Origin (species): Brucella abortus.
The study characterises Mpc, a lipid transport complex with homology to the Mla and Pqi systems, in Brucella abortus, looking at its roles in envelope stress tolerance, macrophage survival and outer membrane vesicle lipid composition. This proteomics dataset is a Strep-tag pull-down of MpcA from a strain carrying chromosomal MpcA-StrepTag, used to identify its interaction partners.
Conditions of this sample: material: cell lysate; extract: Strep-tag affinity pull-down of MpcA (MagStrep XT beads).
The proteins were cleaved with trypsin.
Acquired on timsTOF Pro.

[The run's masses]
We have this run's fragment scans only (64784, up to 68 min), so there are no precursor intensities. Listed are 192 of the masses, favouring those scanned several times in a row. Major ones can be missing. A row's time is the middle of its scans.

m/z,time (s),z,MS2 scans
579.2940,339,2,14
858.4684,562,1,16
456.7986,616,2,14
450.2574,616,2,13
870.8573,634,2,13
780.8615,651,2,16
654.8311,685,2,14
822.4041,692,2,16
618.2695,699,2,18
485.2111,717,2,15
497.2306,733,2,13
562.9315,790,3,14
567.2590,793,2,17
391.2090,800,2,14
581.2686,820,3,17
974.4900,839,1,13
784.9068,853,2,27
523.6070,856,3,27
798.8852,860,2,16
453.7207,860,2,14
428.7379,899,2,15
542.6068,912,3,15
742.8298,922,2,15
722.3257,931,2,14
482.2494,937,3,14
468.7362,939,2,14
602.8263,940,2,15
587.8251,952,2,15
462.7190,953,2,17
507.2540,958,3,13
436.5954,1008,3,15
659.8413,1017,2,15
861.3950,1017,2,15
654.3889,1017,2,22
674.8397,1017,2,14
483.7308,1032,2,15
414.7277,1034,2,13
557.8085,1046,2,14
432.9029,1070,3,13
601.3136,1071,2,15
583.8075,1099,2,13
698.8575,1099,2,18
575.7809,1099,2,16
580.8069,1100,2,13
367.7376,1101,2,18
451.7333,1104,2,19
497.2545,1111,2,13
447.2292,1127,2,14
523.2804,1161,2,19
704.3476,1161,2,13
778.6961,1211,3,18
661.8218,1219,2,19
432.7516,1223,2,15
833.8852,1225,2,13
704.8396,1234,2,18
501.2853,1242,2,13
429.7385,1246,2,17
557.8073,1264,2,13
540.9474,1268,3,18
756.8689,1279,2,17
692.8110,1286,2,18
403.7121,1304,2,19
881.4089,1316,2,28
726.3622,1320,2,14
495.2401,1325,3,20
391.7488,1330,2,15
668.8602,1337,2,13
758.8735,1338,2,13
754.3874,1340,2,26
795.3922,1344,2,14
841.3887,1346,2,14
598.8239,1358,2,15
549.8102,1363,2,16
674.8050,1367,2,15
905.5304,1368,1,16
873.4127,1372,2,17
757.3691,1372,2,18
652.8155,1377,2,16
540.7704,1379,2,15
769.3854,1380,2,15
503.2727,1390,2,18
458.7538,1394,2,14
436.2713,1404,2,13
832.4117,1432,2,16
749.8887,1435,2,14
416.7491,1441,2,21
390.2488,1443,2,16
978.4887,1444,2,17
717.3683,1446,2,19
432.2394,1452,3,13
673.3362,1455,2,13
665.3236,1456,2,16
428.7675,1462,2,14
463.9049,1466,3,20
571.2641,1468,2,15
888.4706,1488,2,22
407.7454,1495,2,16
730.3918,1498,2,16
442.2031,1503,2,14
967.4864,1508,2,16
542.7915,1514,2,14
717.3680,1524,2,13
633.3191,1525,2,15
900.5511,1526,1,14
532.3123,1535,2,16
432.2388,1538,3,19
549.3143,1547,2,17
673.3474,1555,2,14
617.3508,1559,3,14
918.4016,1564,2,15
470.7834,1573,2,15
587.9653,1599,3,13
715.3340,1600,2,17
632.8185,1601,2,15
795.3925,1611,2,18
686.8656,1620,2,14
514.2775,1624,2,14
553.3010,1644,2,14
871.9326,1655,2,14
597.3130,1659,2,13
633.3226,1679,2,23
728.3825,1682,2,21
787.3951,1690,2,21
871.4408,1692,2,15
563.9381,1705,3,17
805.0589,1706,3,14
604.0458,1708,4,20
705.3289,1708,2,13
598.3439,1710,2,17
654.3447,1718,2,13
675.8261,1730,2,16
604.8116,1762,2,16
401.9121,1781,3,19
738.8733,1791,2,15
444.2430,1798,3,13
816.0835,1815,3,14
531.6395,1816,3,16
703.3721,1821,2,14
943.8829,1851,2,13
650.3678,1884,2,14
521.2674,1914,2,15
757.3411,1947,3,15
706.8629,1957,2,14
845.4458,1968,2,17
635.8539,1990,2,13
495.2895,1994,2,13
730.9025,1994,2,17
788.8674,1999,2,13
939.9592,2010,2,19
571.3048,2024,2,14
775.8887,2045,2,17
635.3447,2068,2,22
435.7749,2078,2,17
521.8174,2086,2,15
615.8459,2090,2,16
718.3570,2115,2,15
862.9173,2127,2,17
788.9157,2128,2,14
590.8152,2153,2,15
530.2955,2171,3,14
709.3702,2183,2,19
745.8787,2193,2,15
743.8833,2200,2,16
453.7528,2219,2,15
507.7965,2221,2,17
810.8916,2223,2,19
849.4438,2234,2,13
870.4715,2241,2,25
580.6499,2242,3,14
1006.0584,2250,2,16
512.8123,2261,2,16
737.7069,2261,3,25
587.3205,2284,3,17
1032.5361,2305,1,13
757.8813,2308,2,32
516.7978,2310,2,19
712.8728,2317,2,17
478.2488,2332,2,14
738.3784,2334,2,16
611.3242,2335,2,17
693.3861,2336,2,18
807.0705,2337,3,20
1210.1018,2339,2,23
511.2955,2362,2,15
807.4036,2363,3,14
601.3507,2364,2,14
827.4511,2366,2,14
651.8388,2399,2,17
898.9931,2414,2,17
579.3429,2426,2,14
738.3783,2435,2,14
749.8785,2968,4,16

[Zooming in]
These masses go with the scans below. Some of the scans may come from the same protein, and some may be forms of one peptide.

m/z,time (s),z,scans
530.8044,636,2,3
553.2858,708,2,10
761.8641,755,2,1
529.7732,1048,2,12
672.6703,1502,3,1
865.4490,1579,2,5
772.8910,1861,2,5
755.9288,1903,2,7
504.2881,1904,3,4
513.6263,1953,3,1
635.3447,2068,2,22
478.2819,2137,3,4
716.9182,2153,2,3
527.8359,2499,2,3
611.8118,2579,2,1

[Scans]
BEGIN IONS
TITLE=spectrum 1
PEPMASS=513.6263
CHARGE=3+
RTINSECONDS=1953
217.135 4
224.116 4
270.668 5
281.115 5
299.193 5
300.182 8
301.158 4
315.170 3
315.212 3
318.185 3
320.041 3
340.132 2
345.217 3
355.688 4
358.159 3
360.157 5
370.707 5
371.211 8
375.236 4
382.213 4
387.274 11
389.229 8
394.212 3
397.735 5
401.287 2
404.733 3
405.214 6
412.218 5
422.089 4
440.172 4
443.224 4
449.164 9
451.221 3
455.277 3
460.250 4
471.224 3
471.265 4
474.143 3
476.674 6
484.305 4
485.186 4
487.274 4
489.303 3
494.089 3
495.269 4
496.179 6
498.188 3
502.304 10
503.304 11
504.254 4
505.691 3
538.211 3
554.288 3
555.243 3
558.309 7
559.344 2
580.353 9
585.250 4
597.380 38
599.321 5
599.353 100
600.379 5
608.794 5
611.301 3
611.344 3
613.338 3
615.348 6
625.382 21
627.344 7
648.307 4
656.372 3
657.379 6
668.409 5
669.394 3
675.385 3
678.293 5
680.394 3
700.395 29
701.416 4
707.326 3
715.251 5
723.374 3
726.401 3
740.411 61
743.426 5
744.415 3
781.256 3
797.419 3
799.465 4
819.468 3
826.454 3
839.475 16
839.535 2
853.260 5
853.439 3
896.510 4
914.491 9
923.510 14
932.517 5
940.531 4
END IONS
Identified fragments:
387.27 y3 +VLR
502.30 y4 +D
599.35 y5 +P
300.18 y5(2+)
700.40 y6 +T
799.47 y7 +V
914.49 y8 +D
455.28 b4
625.38 b6 +GI
740.41 b7 +D
370.71 b7(2+)
839.48 b8 +V
940.53 b9 +T
495.27 b5-NH3
723.37 b7-NH3
923.51 b9-NH3
ID: LRGQGIDVTPDVLR
How sure: near certain
Protein: Adenylosuccinate synthetase (purA, P0C115)

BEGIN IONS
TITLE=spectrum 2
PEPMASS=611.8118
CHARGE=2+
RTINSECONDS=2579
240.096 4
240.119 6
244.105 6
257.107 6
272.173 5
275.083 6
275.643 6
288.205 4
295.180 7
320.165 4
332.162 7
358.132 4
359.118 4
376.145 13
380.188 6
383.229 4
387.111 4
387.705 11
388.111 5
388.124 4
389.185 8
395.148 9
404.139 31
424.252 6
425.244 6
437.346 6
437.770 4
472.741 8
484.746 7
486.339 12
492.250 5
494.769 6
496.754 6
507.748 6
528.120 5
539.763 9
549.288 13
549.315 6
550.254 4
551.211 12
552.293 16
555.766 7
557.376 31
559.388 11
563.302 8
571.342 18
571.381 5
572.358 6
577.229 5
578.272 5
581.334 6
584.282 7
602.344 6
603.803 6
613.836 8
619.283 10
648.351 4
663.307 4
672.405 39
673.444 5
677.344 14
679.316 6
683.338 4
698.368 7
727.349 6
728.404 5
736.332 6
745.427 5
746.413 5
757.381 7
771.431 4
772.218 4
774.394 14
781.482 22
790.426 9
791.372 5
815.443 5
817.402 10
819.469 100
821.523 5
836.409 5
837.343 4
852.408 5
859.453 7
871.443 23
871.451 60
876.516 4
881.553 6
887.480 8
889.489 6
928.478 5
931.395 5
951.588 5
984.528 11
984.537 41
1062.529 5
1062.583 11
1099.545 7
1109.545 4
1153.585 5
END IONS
Identified fragments:
486.34 y4
557.38 y5 +A
672.41 y6 +D
819.47 y7 +F
1062.58 y9 +GW
404.14 b3 +C[+57.0215]GW
551.21 b4 +F
494.77 y8-NH3(2+)
376.15 a3
ID: C[+57.0215]GWFDAVIVR
How sure: very likely
Protein: Adenylosuccinate synthetase (purA, P0C115)

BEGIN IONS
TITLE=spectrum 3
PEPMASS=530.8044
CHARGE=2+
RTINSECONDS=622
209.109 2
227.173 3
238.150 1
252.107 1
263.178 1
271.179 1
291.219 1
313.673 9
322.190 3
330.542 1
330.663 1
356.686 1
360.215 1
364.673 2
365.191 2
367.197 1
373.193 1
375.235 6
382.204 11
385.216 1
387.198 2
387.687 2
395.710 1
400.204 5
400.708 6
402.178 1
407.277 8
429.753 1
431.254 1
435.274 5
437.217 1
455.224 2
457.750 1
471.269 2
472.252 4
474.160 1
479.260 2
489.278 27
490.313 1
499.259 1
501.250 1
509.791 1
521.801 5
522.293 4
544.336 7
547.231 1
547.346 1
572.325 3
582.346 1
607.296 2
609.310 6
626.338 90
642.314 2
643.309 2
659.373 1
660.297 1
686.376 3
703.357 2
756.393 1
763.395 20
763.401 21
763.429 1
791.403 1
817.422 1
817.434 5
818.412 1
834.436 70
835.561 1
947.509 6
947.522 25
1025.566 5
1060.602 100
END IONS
Identified fragments:
375.24 y3 +SLR
489.28 y4 +N
626.34 y5 +H
313.67 y5(2+)
763.40 y6 +H
382.20 y6(2+)
834.44 y7 +A
947.52 y8 +L
227.17 b2 +LL
435.27 b4 +AH
572.33 b5 +H
686.38 b6 +N
271.18 y2-NH3
471.27 y4-H2O
472.25 y4-NH3
609.31 y5-NH3
373.19 y6-H2O(2+)
817.42 y7-NH3
756.39 b7-NH3
407.28 a4
544.34 a5
521.80 prec-H2O(2+)
522.29 prec-NH3(2+)
1060.60 prec
322.19 internal LAH
ID: LLAHHNSLR
How sure: near certain
Protein: Adenylosuccinate synthetase (purA, P0C115)

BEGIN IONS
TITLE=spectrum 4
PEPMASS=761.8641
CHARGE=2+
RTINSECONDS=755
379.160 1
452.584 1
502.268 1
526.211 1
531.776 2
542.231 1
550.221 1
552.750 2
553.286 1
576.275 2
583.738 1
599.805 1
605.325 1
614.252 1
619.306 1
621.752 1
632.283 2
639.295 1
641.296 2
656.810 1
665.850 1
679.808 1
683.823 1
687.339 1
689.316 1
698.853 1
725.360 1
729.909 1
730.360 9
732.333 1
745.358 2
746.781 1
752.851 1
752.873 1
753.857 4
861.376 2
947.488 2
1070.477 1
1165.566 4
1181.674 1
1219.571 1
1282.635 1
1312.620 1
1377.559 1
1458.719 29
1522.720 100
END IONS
Identified fragments:
605.33 y6
947.49 y9 +REG
1165.57 y11 +AM[+15.9949]
732.33 b6
861.38 b7 +E
632.28 y12-NH3(2+)
1312.62 b13-CH4SO
679.81 b13-H2O(2+)
752.85 prec-H2O(2+)
1522.72 prec
ID: ELDAM[+15.9949]REGSNSGLK
How sure: very likely
Protein: Adenylosuccinate synthetase (purA, P0C115)

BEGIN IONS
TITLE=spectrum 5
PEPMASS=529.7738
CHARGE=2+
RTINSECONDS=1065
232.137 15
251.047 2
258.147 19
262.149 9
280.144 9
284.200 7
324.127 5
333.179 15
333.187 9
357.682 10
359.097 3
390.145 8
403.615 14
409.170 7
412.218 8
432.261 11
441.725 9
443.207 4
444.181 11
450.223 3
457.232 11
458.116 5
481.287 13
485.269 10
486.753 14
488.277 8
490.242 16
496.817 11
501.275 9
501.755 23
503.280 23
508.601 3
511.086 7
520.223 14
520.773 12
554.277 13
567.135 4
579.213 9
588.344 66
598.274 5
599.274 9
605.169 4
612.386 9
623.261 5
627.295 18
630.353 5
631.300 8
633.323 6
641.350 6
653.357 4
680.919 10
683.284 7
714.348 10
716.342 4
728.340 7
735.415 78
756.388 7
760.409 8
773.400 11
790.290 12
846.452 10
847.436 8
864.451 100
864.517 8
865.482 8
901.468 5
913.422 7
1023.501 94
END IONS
Identified fragments:
232.14 y2 +GR
333.19 y3 +T
432.26 y4 +V
588.34 y6 +GV
735.42 y7 +F
864.45 y8 +E
324.13 b3 +GHE
627.30 b6 +FGV
846.45 y8-H2O
847.44 y8-NH3
520.77 prec-H2O(2+)
ID: GHEFGVVTGR
How sure: near certain
Protein: Adenylosuccinate synthetase (purA, P0C115)

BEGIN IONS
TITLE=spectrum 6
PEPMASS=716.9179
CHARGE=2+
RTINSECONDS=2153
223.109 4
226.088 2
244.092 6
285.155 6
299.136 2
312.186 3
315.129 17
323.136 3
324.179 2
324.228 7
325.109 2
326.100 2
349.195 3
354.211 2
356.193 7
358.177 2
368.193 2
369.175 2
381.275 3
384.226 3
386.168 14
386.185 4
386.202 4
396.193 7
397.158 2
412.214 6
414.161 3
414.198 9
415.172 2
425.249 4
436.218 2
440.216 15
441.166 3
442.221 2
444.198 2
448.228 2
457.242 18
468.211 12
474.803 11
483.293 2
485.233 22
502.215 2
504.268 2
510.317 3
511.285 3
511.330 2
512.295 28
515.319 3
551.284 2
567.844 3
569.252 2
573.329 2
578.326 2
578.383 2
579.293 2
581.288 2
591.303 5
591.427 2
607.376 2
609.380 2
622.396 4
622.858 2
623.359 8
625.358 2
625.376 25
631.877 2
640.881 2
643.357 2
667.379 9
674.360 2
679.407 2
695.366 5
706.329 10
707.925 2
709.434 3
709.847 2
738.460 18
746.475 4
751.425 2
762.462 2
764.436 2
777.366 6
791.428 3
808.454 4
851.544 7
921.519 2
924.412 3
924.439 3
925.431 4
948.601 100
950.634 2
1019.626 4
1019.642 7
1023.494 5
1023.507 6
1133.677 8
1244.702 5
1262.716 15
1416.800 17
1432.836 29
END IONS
Identified fragments:
512.30 y4
625.38 y5 +L
738.46 y6 +I
851.54 y7 +L
948.60 y8 +P
474.80 y8(2+)
1019.64 y9 +A
510.32 y9(2+)
1133.68 y10 +N
1262.72 y11 +E
667.38 y12(2+) +A
414.20 b4
485.23 b5 +A
695.37 b7 +PL
808.45 b8 +I
1244.70 y11-H2O
622.86 y11-H2O(2+)
468.21 b5-NH3
791.43 b8-NH3
386.20 a4
457.24 a5
244.09 internal EN
315.13 internal AEN
324.23 internal PLI
386.17 internal AENA
ID: VAENAPLILSIHR
How sure: near certain
Protein: Adenylosuccinate synthetase (purA, P0C115)
Another precursor seems to contribute: SPNIVFADSDLEK (2+, m/z 717.86): b3 299.14, b4 412.21, y4 504.27, b5 511.29, y6 706.33, y9 1023.49

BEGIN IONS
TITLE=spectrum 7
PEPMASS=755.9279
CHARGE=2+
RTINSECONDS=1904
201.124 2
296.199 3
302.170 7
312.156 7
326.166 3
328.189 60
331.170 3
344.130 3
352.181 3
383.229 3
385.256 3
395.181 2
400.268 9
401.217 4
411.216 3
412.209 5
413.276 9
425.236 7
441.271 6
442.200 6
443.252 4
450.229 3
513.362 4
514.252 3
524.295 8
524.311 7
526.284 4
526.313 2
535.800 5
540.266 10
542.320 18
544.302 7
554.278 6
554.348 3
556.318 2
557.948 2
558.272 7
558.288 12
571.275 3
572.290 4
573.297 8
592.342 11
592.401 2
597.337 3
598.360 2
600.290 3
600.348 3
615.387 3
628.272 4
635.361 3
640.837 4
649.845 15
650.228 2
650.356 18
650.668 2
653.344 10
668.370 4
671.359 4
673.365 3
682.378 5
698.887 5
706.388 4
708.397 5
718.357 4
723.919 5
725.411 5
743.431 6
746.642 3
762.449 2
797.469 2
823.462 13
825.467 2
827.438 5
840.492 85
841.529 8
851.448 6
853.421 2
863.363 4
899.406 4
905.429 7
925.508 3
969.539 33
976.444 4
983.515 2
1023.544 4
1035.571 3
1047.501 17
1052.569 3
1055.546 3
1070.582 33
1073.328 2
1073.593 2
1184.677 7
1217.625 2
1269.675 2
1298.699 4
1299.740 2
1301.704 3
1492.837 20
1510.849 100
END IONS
Identified fragments:
400.27 y3 +RPK
743.43 y6 +ETL
840.49 y7 +P
969.54 y8 +E
1070.58 y9 +T
535.80 y9(2+)
592.34 y10(2+) +L
1298.70 y11 +D
649.85 y11(2+)
706.39 y12(2+) +I
328.19 b3 +VID
441.27 b4 +L
542.32 b5 +T
671.36 b6 +E
823.46 y7-NH3
1052.57 y9-H2O
640.84 y11-H2O(2+)
524.31 b5-H2O
653.34 b6-H2O
413.28 a4
1510.85 prec
443.25 internal IDLT
597.34 internal PETLR
ID: VIDLTEPETLRPK
How sure: near certain
Protein: Adenylosuccinate synthetase (purA, P0C115)

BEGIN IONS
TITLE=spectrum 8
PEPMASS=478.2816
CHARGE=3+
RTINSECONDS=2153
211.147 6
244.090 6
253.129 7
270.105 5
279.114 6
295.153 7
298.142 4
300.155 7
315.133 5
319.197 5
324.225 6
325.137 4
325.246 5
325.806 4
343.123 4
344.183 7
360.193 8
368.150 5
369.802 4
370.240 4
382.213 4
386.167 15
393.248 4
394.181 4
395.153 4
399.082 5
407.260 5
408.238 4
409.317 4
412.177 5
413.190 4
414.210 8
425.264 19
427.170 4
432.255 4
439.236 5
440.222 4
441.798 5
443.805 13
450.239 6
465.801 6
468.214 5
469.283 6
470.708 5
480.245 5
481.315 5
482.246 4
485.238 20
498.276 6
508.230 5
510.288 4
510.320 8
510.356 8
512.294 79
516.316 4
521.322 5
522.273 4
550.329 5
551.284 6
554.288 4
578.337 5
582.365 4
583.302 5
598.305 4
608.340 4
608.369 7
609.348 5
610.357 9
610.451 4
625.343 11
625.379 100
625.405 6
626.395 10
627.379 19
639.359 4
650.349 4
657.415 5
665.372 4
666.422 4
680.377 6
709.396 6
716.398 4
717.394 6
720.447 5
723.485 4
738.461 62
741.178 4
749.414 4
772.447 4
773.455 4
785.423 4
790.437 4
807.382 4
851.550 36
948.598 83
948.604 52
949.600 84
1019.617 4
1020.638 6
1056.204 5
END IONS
Same neutral mass as scan 6, at another charge and at about the same time. Shared peaks include scan 6's b5, y4, y5, y6, y7, y8 and y9(2+).
Identified fragments:
425.26 y3 +IHR
512.29 y4 +S
625.38 y5 +L
738.46 y6 +I
851.55 y7 +L
948.60 y8 +P
510.32 y9(2+) +A
300.16 b3 +VAE
485.24 b5 +NA
295.15 y2-NH3
408.24 y3-NH3
608.34 y5-NH3
720.45 y6-H2O
465.80 y8-H2O(2+)
468.21 b5-NH3
790.44 b8-H2O
244.09 internal EN
386.17 internal AENA
949.60 y8 isotope
ID: VAENAPLILSIHR
How sure: near certain
Protein: Adenylosuccinate synthetase (purA, P0C115)

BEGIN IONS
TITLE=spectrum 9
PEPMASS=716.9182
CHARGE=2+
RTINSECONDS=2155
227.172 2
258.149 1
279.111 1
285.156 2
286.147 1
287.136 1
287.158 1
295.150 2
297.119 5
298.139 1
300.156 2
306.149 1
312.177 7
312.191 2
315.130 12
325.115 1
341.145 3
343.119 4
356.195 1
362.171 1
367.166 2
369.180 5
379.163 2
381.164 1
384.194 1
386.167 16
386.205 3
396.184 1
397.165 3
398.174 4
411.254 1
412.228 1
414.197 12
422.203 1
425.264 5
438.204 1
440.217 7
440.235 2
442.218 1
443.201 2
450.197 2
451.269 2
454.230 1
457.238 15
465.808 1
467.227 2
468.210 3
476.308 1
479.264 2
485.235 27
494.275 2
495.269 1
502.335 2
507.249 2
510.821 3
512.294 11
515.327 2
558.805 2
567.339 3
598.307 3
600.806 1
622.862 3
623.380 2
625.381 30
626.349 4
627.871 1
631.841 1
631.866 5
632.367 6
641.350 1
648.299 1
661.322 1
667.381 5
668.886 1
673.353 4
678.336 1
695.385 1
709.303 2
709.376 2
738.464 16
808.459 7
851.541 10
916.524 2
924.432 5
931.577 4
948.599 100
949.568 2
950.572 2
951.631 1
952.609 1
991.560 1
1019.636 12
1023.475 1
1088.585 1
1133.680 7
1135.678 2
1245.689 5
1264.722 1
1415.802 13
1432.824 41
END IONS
The same precursor as scan 6 and at about the same time. Recurring here: that scan's y4, y5, y6, y7, y8, y9, y10 and y12(2+).
Identified fragments:
312.18 y2 +HR
425.26 y3 +I
512.29 y4 +S
625.38 y5 +L
738.46 y6 +I
851.54 y7 +L
948.60 y8 +P
1019.64 y9 +A
1133.68 y10 +N
567.34 y10(2+)
631.87 y11(2+) +E
667.38 y12(2+) +A
300.16 b3 +VAE
414.20 b4 +N
485.24 b5 +A
808.46 b8 +PLI
295.15 y2-NH3
495.27 y4-NH3
931.58 y8-NH3
1245.69 y11-NH3
622.86 y11-H2O(2+)
396.18 b4-H2O
397.17 b4-NH3
467.23 b5-H2O
468.21 b5-NH3
678.34 b7-NH3
991.56 b10-NH3
386.21 a4
457.24 a5
1432.82 prec
297.12 internal AEN-H2O
315.13 internal AEN
386.17 internal AENA
451.27 internal LSIH
632.37 y11(2+) isotope
ID: VAENAPLILSIHR
How sure: near certain
Protein: Adenylosuccinate synthetase (purA, P0C115)

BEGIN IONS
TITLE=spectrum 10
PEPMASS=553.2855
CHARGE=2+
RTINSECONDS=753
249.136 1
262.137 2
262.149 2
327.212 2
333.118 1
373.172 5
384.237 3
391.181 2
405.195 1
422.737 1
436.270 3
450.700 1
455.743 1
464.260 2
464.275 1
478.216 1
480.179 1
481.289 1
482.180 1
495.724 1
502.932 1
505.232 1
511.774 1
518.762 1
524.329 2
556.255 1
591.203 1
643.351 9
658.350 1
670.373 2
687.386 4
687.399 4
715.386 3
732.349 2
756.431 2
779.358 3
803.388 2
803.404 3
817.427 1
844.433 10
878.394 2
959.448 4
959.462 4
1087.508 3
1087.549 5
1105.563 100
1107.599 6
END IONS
Identified fragments:
262.14 y2 +DK
391.18 y3 +E
779.36 y7
327.21 b3 +RGI
384.24 b4 +G
481.29 b5 +P
715.39 b7 +AY
844.43 b8 +E
959.46 b9 +D
373.17 y3-H2O
464.26 b5-NH3
687.40 a7
1105.56 prec
ID: RGIGPAYEDK
How sure: near certain
Protein: Adenylosuccinate synthetase (purA, P0C115)

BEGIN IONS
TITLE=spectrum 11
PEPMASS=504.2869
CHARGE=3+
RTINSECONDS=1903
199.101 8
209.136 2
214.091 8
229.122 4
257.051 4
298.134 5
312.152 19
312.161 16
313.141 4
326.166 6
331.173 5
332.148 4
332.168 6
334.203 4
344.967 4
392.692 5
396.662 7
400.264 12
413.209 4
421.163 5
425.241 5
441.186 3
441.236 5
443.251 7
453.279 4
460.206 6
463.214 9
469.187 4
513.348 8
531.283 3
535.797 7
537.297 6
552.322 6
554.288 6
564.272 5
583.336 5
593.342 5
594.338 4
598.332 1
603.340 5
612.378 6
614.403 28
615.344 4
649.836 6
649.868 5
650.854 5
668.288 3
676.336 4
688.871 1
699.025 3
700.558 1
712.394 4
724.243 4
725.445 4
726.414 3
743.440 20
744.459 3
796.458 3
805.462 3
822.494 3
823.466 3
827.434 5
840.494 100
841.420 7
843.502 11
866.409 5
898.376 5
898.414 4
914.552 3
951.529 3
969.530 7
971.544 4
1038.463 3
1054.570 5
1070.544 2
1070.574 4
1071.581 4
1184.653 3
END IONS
Same neutral mass as scan 7, in a different charge state and at about the same time. Shared peaks include scan 7's y3, y6, y7, y8, y9 and y9(2+).
Identified fragments:
400.26 y3 +RPK
513.35 y4 +L
614.40 y5 +T
743.44 y6 +E
840.49 y7 +P
969.53 y8 +E
1070.57 y9 +T
535.80 y9(2+)
726.41 y6-NH3
822.49 y7-H2O
823.47 y7-NH3
951.53 y8-H2O
583.34 y10-H2O(2+)
441.24 internal LTEP
443.25 internal IDLT
1071.58 y9 isotope
ID: VIDLTEPETLRPK
How sure: near certain
Protein: Adenylosuccinate synthetase (purA, P0C115)

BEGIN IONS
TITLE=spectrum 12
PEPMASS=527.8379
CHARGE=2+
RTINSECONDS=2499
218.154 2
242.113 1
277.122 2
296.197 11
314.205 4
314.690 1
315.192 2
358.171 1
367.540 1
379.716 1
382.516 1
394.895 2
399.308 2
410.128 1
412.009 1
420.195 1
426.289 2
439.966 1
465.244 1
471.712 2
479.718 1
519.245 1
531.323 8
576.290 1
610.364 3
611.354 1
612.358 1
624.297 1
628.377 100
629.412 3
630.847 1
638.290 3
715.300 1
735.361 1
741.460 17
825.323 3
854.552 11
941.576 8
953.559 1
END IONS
Identified fragments:
531.32 y5
628.38 y6 +P
314.69 y6(2+)
741.46 y7 +L
854.55 y8 +L
941.58 y9 +S
314.21 b3 +LSL
610.36 y6-H2O
611.35 y6-NH3
296.20 b3-H2O
242.11 internal PSG
ID: LSLLPSGLVR
How sure: near certain
Protein: Adenylosuccinate synthetase (purA, P0C115)

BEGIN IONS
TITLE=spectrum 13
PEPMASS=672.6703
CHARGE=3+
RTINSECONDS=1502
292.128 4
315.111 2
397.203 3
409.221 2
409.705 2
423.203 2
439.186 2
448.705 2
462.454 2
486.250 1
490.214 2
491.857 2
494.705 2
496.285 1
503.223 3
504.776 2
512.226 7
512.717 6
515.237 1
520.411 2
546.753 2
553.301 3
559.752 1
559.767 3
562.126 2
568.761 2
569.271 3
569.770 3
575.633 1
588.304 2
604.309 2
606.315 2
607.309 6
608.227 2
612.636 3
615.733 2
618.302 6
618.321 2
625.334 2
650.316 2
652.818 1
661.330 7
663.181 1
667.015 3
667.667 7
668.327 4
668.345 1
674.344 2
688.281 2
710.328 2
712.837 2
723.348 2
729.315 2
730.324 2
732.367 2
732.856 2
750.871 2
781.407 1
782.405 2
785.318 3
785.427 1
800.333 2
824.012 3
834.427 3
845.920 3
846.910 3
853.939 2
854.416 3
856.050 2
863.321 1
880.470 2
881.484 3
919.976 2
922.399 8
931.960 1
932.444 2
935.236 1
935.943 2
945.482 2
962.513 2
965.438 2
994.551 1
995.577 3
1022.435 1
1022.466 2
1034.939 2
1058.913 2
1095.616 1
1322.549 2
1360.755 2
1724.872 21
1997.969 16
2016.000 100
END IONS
Identified fragments:
397.20 y3 +SYK
496.29 y4 +V
553.30 y5 +G
668.33 y6 +D
781.41 y7 +I
880.47 y8 +V
834.43 y16(2+)
1724.87 y17 +G
575.63 y17(3+)
292.13 b2 +YQ
785.32 b8
922.40 b9 +H
512.23 b10(2+) +T
568.76 b11(2+) +L
618.30 b12(2+) +V
732.37 b14(2+) +ID
650.32 y6-H2O
853.94 y17-H2O(2+)
854.42 y17-NH3(2+)
503.22 b10-H2O(2+)
559.77 b11-H2O(2+)
723.35 b14-H2O(2+)
2016.00 prec
409.22 internal GHTL
ID: YQGGHNAGHTLVIDGVSYK
How sure: near certain
Protein: Adenylosuccinate synthetase (purA, P0C115)

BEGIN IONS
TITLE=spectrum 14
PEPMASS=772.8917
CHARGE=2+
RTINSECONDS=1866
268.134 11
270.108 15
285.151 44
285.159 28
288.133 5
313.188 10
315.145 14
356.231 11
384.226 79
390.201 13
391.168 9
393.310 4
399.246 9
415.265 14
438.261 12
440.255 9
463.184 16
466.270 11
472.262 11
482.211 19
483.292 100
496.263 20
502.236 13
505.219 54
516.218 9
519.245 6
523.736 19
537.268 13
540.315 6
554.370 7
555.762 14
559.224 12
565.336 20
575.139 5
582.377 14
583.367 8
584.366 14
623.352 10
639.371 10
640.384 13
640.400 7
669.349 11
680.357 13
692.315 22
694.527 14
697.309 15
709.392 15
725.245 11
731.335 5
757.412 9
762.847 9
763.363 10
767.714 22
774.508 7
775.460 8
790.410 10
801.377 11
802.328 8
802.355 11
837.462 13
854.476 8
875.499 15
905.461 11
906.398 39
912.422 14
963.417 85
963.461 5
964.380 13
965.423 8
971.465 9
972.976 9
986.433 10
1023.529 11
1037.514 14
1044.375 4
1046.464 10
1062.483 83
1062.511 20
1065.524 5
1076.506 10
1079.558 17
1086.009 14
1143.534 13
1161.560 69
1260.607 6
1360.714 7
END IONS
Identified fragments:
505.22 y5
906.40 y8 +SQW
963.42 y9 +G
482.21 y9(2+)
1062.48 y10 +V
1161.56 y11 +V
1260.61 y12 +V
680.36 y13(2+) +V
285.16 b3 +ANV
384.23 b4 +V
483.29 b5 +V
639.37 b7 +VG
854.48 b9 +SQ
802.33 y7-NH3
1143.53 y11-H2O
268.13 b3-NH3
466.27 b5-NH3
565.34 b6-NH3
709.39 b8-NH3
837.46 b9-NH3
1023.53 b10-NH3
1079.56 b11-H2O
356.23 a4
313.19 internal NVV
315.15 internal QW
ID: ANVVVVGSQWGDEGK
How sure: near certain
Protein: Adenylosuccinate synthetase (purA, P0C115)

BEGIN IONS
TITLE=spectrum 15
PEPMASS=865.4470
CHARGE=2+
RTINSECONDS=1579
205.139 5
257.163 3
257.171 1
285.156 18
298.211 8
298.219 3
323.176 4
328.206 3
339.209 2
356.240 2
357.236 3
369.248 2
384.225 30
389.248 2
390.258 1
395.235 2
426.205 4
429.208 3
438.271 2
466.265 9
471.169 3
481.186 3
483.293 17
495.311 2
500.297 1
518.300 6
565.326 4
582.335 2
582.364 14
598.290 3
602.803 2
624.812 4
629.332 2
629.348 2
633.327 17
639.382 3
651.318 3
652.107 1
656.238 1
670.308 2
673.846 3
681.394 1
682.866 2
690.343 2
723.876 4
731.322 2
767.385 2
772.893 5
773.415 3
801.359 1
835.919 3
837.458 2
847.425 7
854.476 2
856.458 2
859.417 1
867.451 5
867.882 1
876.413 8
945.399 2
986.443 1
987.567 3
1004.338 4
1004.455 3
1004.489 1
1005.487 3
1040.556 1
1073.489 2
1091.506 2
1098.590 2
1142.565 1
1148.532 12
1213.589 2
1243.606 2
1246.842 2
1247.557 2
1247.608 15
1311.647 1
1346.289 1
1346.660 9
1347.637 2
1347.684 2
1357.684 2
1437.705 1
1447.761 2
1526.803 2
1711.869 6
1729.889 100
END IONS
Against scan 14, the neutral mass is about 185.11 Da heavier. Shared peaks include that scan's b3, b4, b5, b7 and b9. Moved by the same mass: scan 14's y5 to 690.34 (y7 here), y8 to 1091.51 (y10 here), y9 to 1148.53 (y11 here), y10 to 1247.61 (y12 here), y11 to 1346.66 (y13 here).
Identified fragments:
389.25 y4
518.30 y5 +E
633.33 y6 +D
690.34 y7 +G
876.41 y8 +W
1004.49 y9 +Q
1091.51 y10 +S
1148.53 y11 +G
1247.61 y12 +V
1346.66 y13 +V
673.85 y13(2+)
772.89 y15(2+) +VV
285.16 b3 +ANV
384.23 b4 +V
483.29 b5 +V
582.36 b6 +V
639.38 b7 +G
854.48 b9 +SQ
1040.56 b10 +W
1073.49 y10-H2O
1526.80 y15-H2O
466.27 b5-NH3
565.33 b6-NH3
837.46 b9-NH3
257.16 a3
856.46 prec-H2O(2+)
1729.89 prec
298.21 internal VVV
ID: ANVVVVGSQWGDEGKGK
How sure: near certain
Protein: Adenylosuccinate synthetase (purA, P0C115)

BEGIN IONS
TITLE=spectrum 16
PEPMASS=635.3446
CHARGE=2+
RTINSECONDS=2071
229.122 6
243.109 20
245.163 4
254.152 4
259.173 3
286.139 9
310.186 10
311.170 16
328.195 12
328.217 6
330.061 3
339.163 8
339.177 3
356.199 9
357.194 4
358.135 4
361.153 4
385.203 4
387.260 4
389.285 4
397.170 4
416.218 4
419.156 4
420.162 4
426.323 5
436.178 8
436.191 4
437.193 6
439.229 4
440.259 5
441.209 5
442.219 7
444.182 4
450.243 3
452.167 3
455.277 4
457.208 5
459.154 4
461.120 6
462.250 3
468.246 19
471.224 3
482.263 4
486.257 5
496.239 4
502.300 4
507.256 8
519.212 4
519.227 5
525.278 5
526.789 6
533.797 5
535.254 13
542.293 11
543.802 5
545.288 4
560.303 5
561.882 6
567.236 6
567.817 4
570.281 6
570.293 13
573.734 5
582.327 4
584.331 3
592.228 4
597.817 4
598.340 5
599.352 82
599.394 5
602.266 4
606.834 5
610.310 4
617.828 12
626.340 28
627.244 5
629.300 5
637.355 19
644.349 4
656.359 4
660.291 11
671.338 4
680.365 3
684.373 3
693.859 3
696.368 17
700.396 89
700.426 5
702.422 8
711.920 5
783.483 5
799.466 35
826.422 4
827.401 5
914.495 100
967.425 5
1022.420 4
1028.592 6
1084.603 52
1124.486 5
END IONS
Against scan 1, the neutral mass is about 269.18 Da lighter. Recurring here: scan 1's y4, y5, y6, y7 and y8. Moved by the same mass: scan 1's b7 to 471.22 (b5 here), b8 to 570.29 (b6 here), b9 to 671.34 (b7 here).
Identified fragments:
502.30 y4
599.35 y5 +P
700.40 y6 +T
799.47 y7 +V
914.50 y8 +D
1084.60 y10 +GI
606.83 y11(2+) +Q
243.11 b3 +GQG
471.22 b5 +ID
570.29 b6 +V
671.34 b7 +T
582.33 y5-NH3
533.80 y10-H2O(2+)
542.29 a6
626.34 prec-H2O(2+)
286.14 internal GID
ID: GQGIDVTPDVLR
How sure: near certain
Protein: Adenylosuccinate synthetase (purA, P0C115)

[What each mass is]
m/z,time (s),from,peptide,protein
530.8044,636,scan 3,LLAHHNSLR,purA
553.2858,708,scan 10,RGIGPAYEDK,purA
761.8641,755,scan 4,ELDAM[+15.9949]REGSNSGLK,purA
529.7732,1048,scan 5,GHEFGVVTGR,purA
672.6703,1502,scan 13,YQGGHNAGHTLVIDGVSYK,purA
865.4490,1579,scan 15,ANVVVVGSQWGDEGKGK,purA
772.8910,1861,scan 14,ANVVVVGSQWGDEGK,purA
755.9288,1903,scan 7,VIDLTEPETLRPK,purA
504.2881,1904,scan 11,VIDLTEPETLRPK,purA
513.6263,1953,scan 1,LRGQGIDVTPDVLR,purA
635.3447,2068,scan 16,GQGIDVTPDVLR,purA
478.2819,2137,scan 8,VAENAPLILSIHR,purA
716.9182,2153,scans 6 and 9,VAENAPLILSIHR,purA
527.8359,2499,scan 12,LSLLPSGLVR,purA
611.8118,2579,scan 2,C[+57.0215]GWFDAVIVR,purA

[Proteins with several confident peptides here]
- Scans 1, 2, 3, 4, 5, 6, 7, 8, 9, 10, 11, 12, 13, 14, 15 and 16: 13 peptides of Adenylosuccinate synthetase (purA, P0C115). These scans cover residues 2-18, 33-61, 85-125, 131-140, 148-160, 164-172, 293-302 and 306-315 of its 429 residues.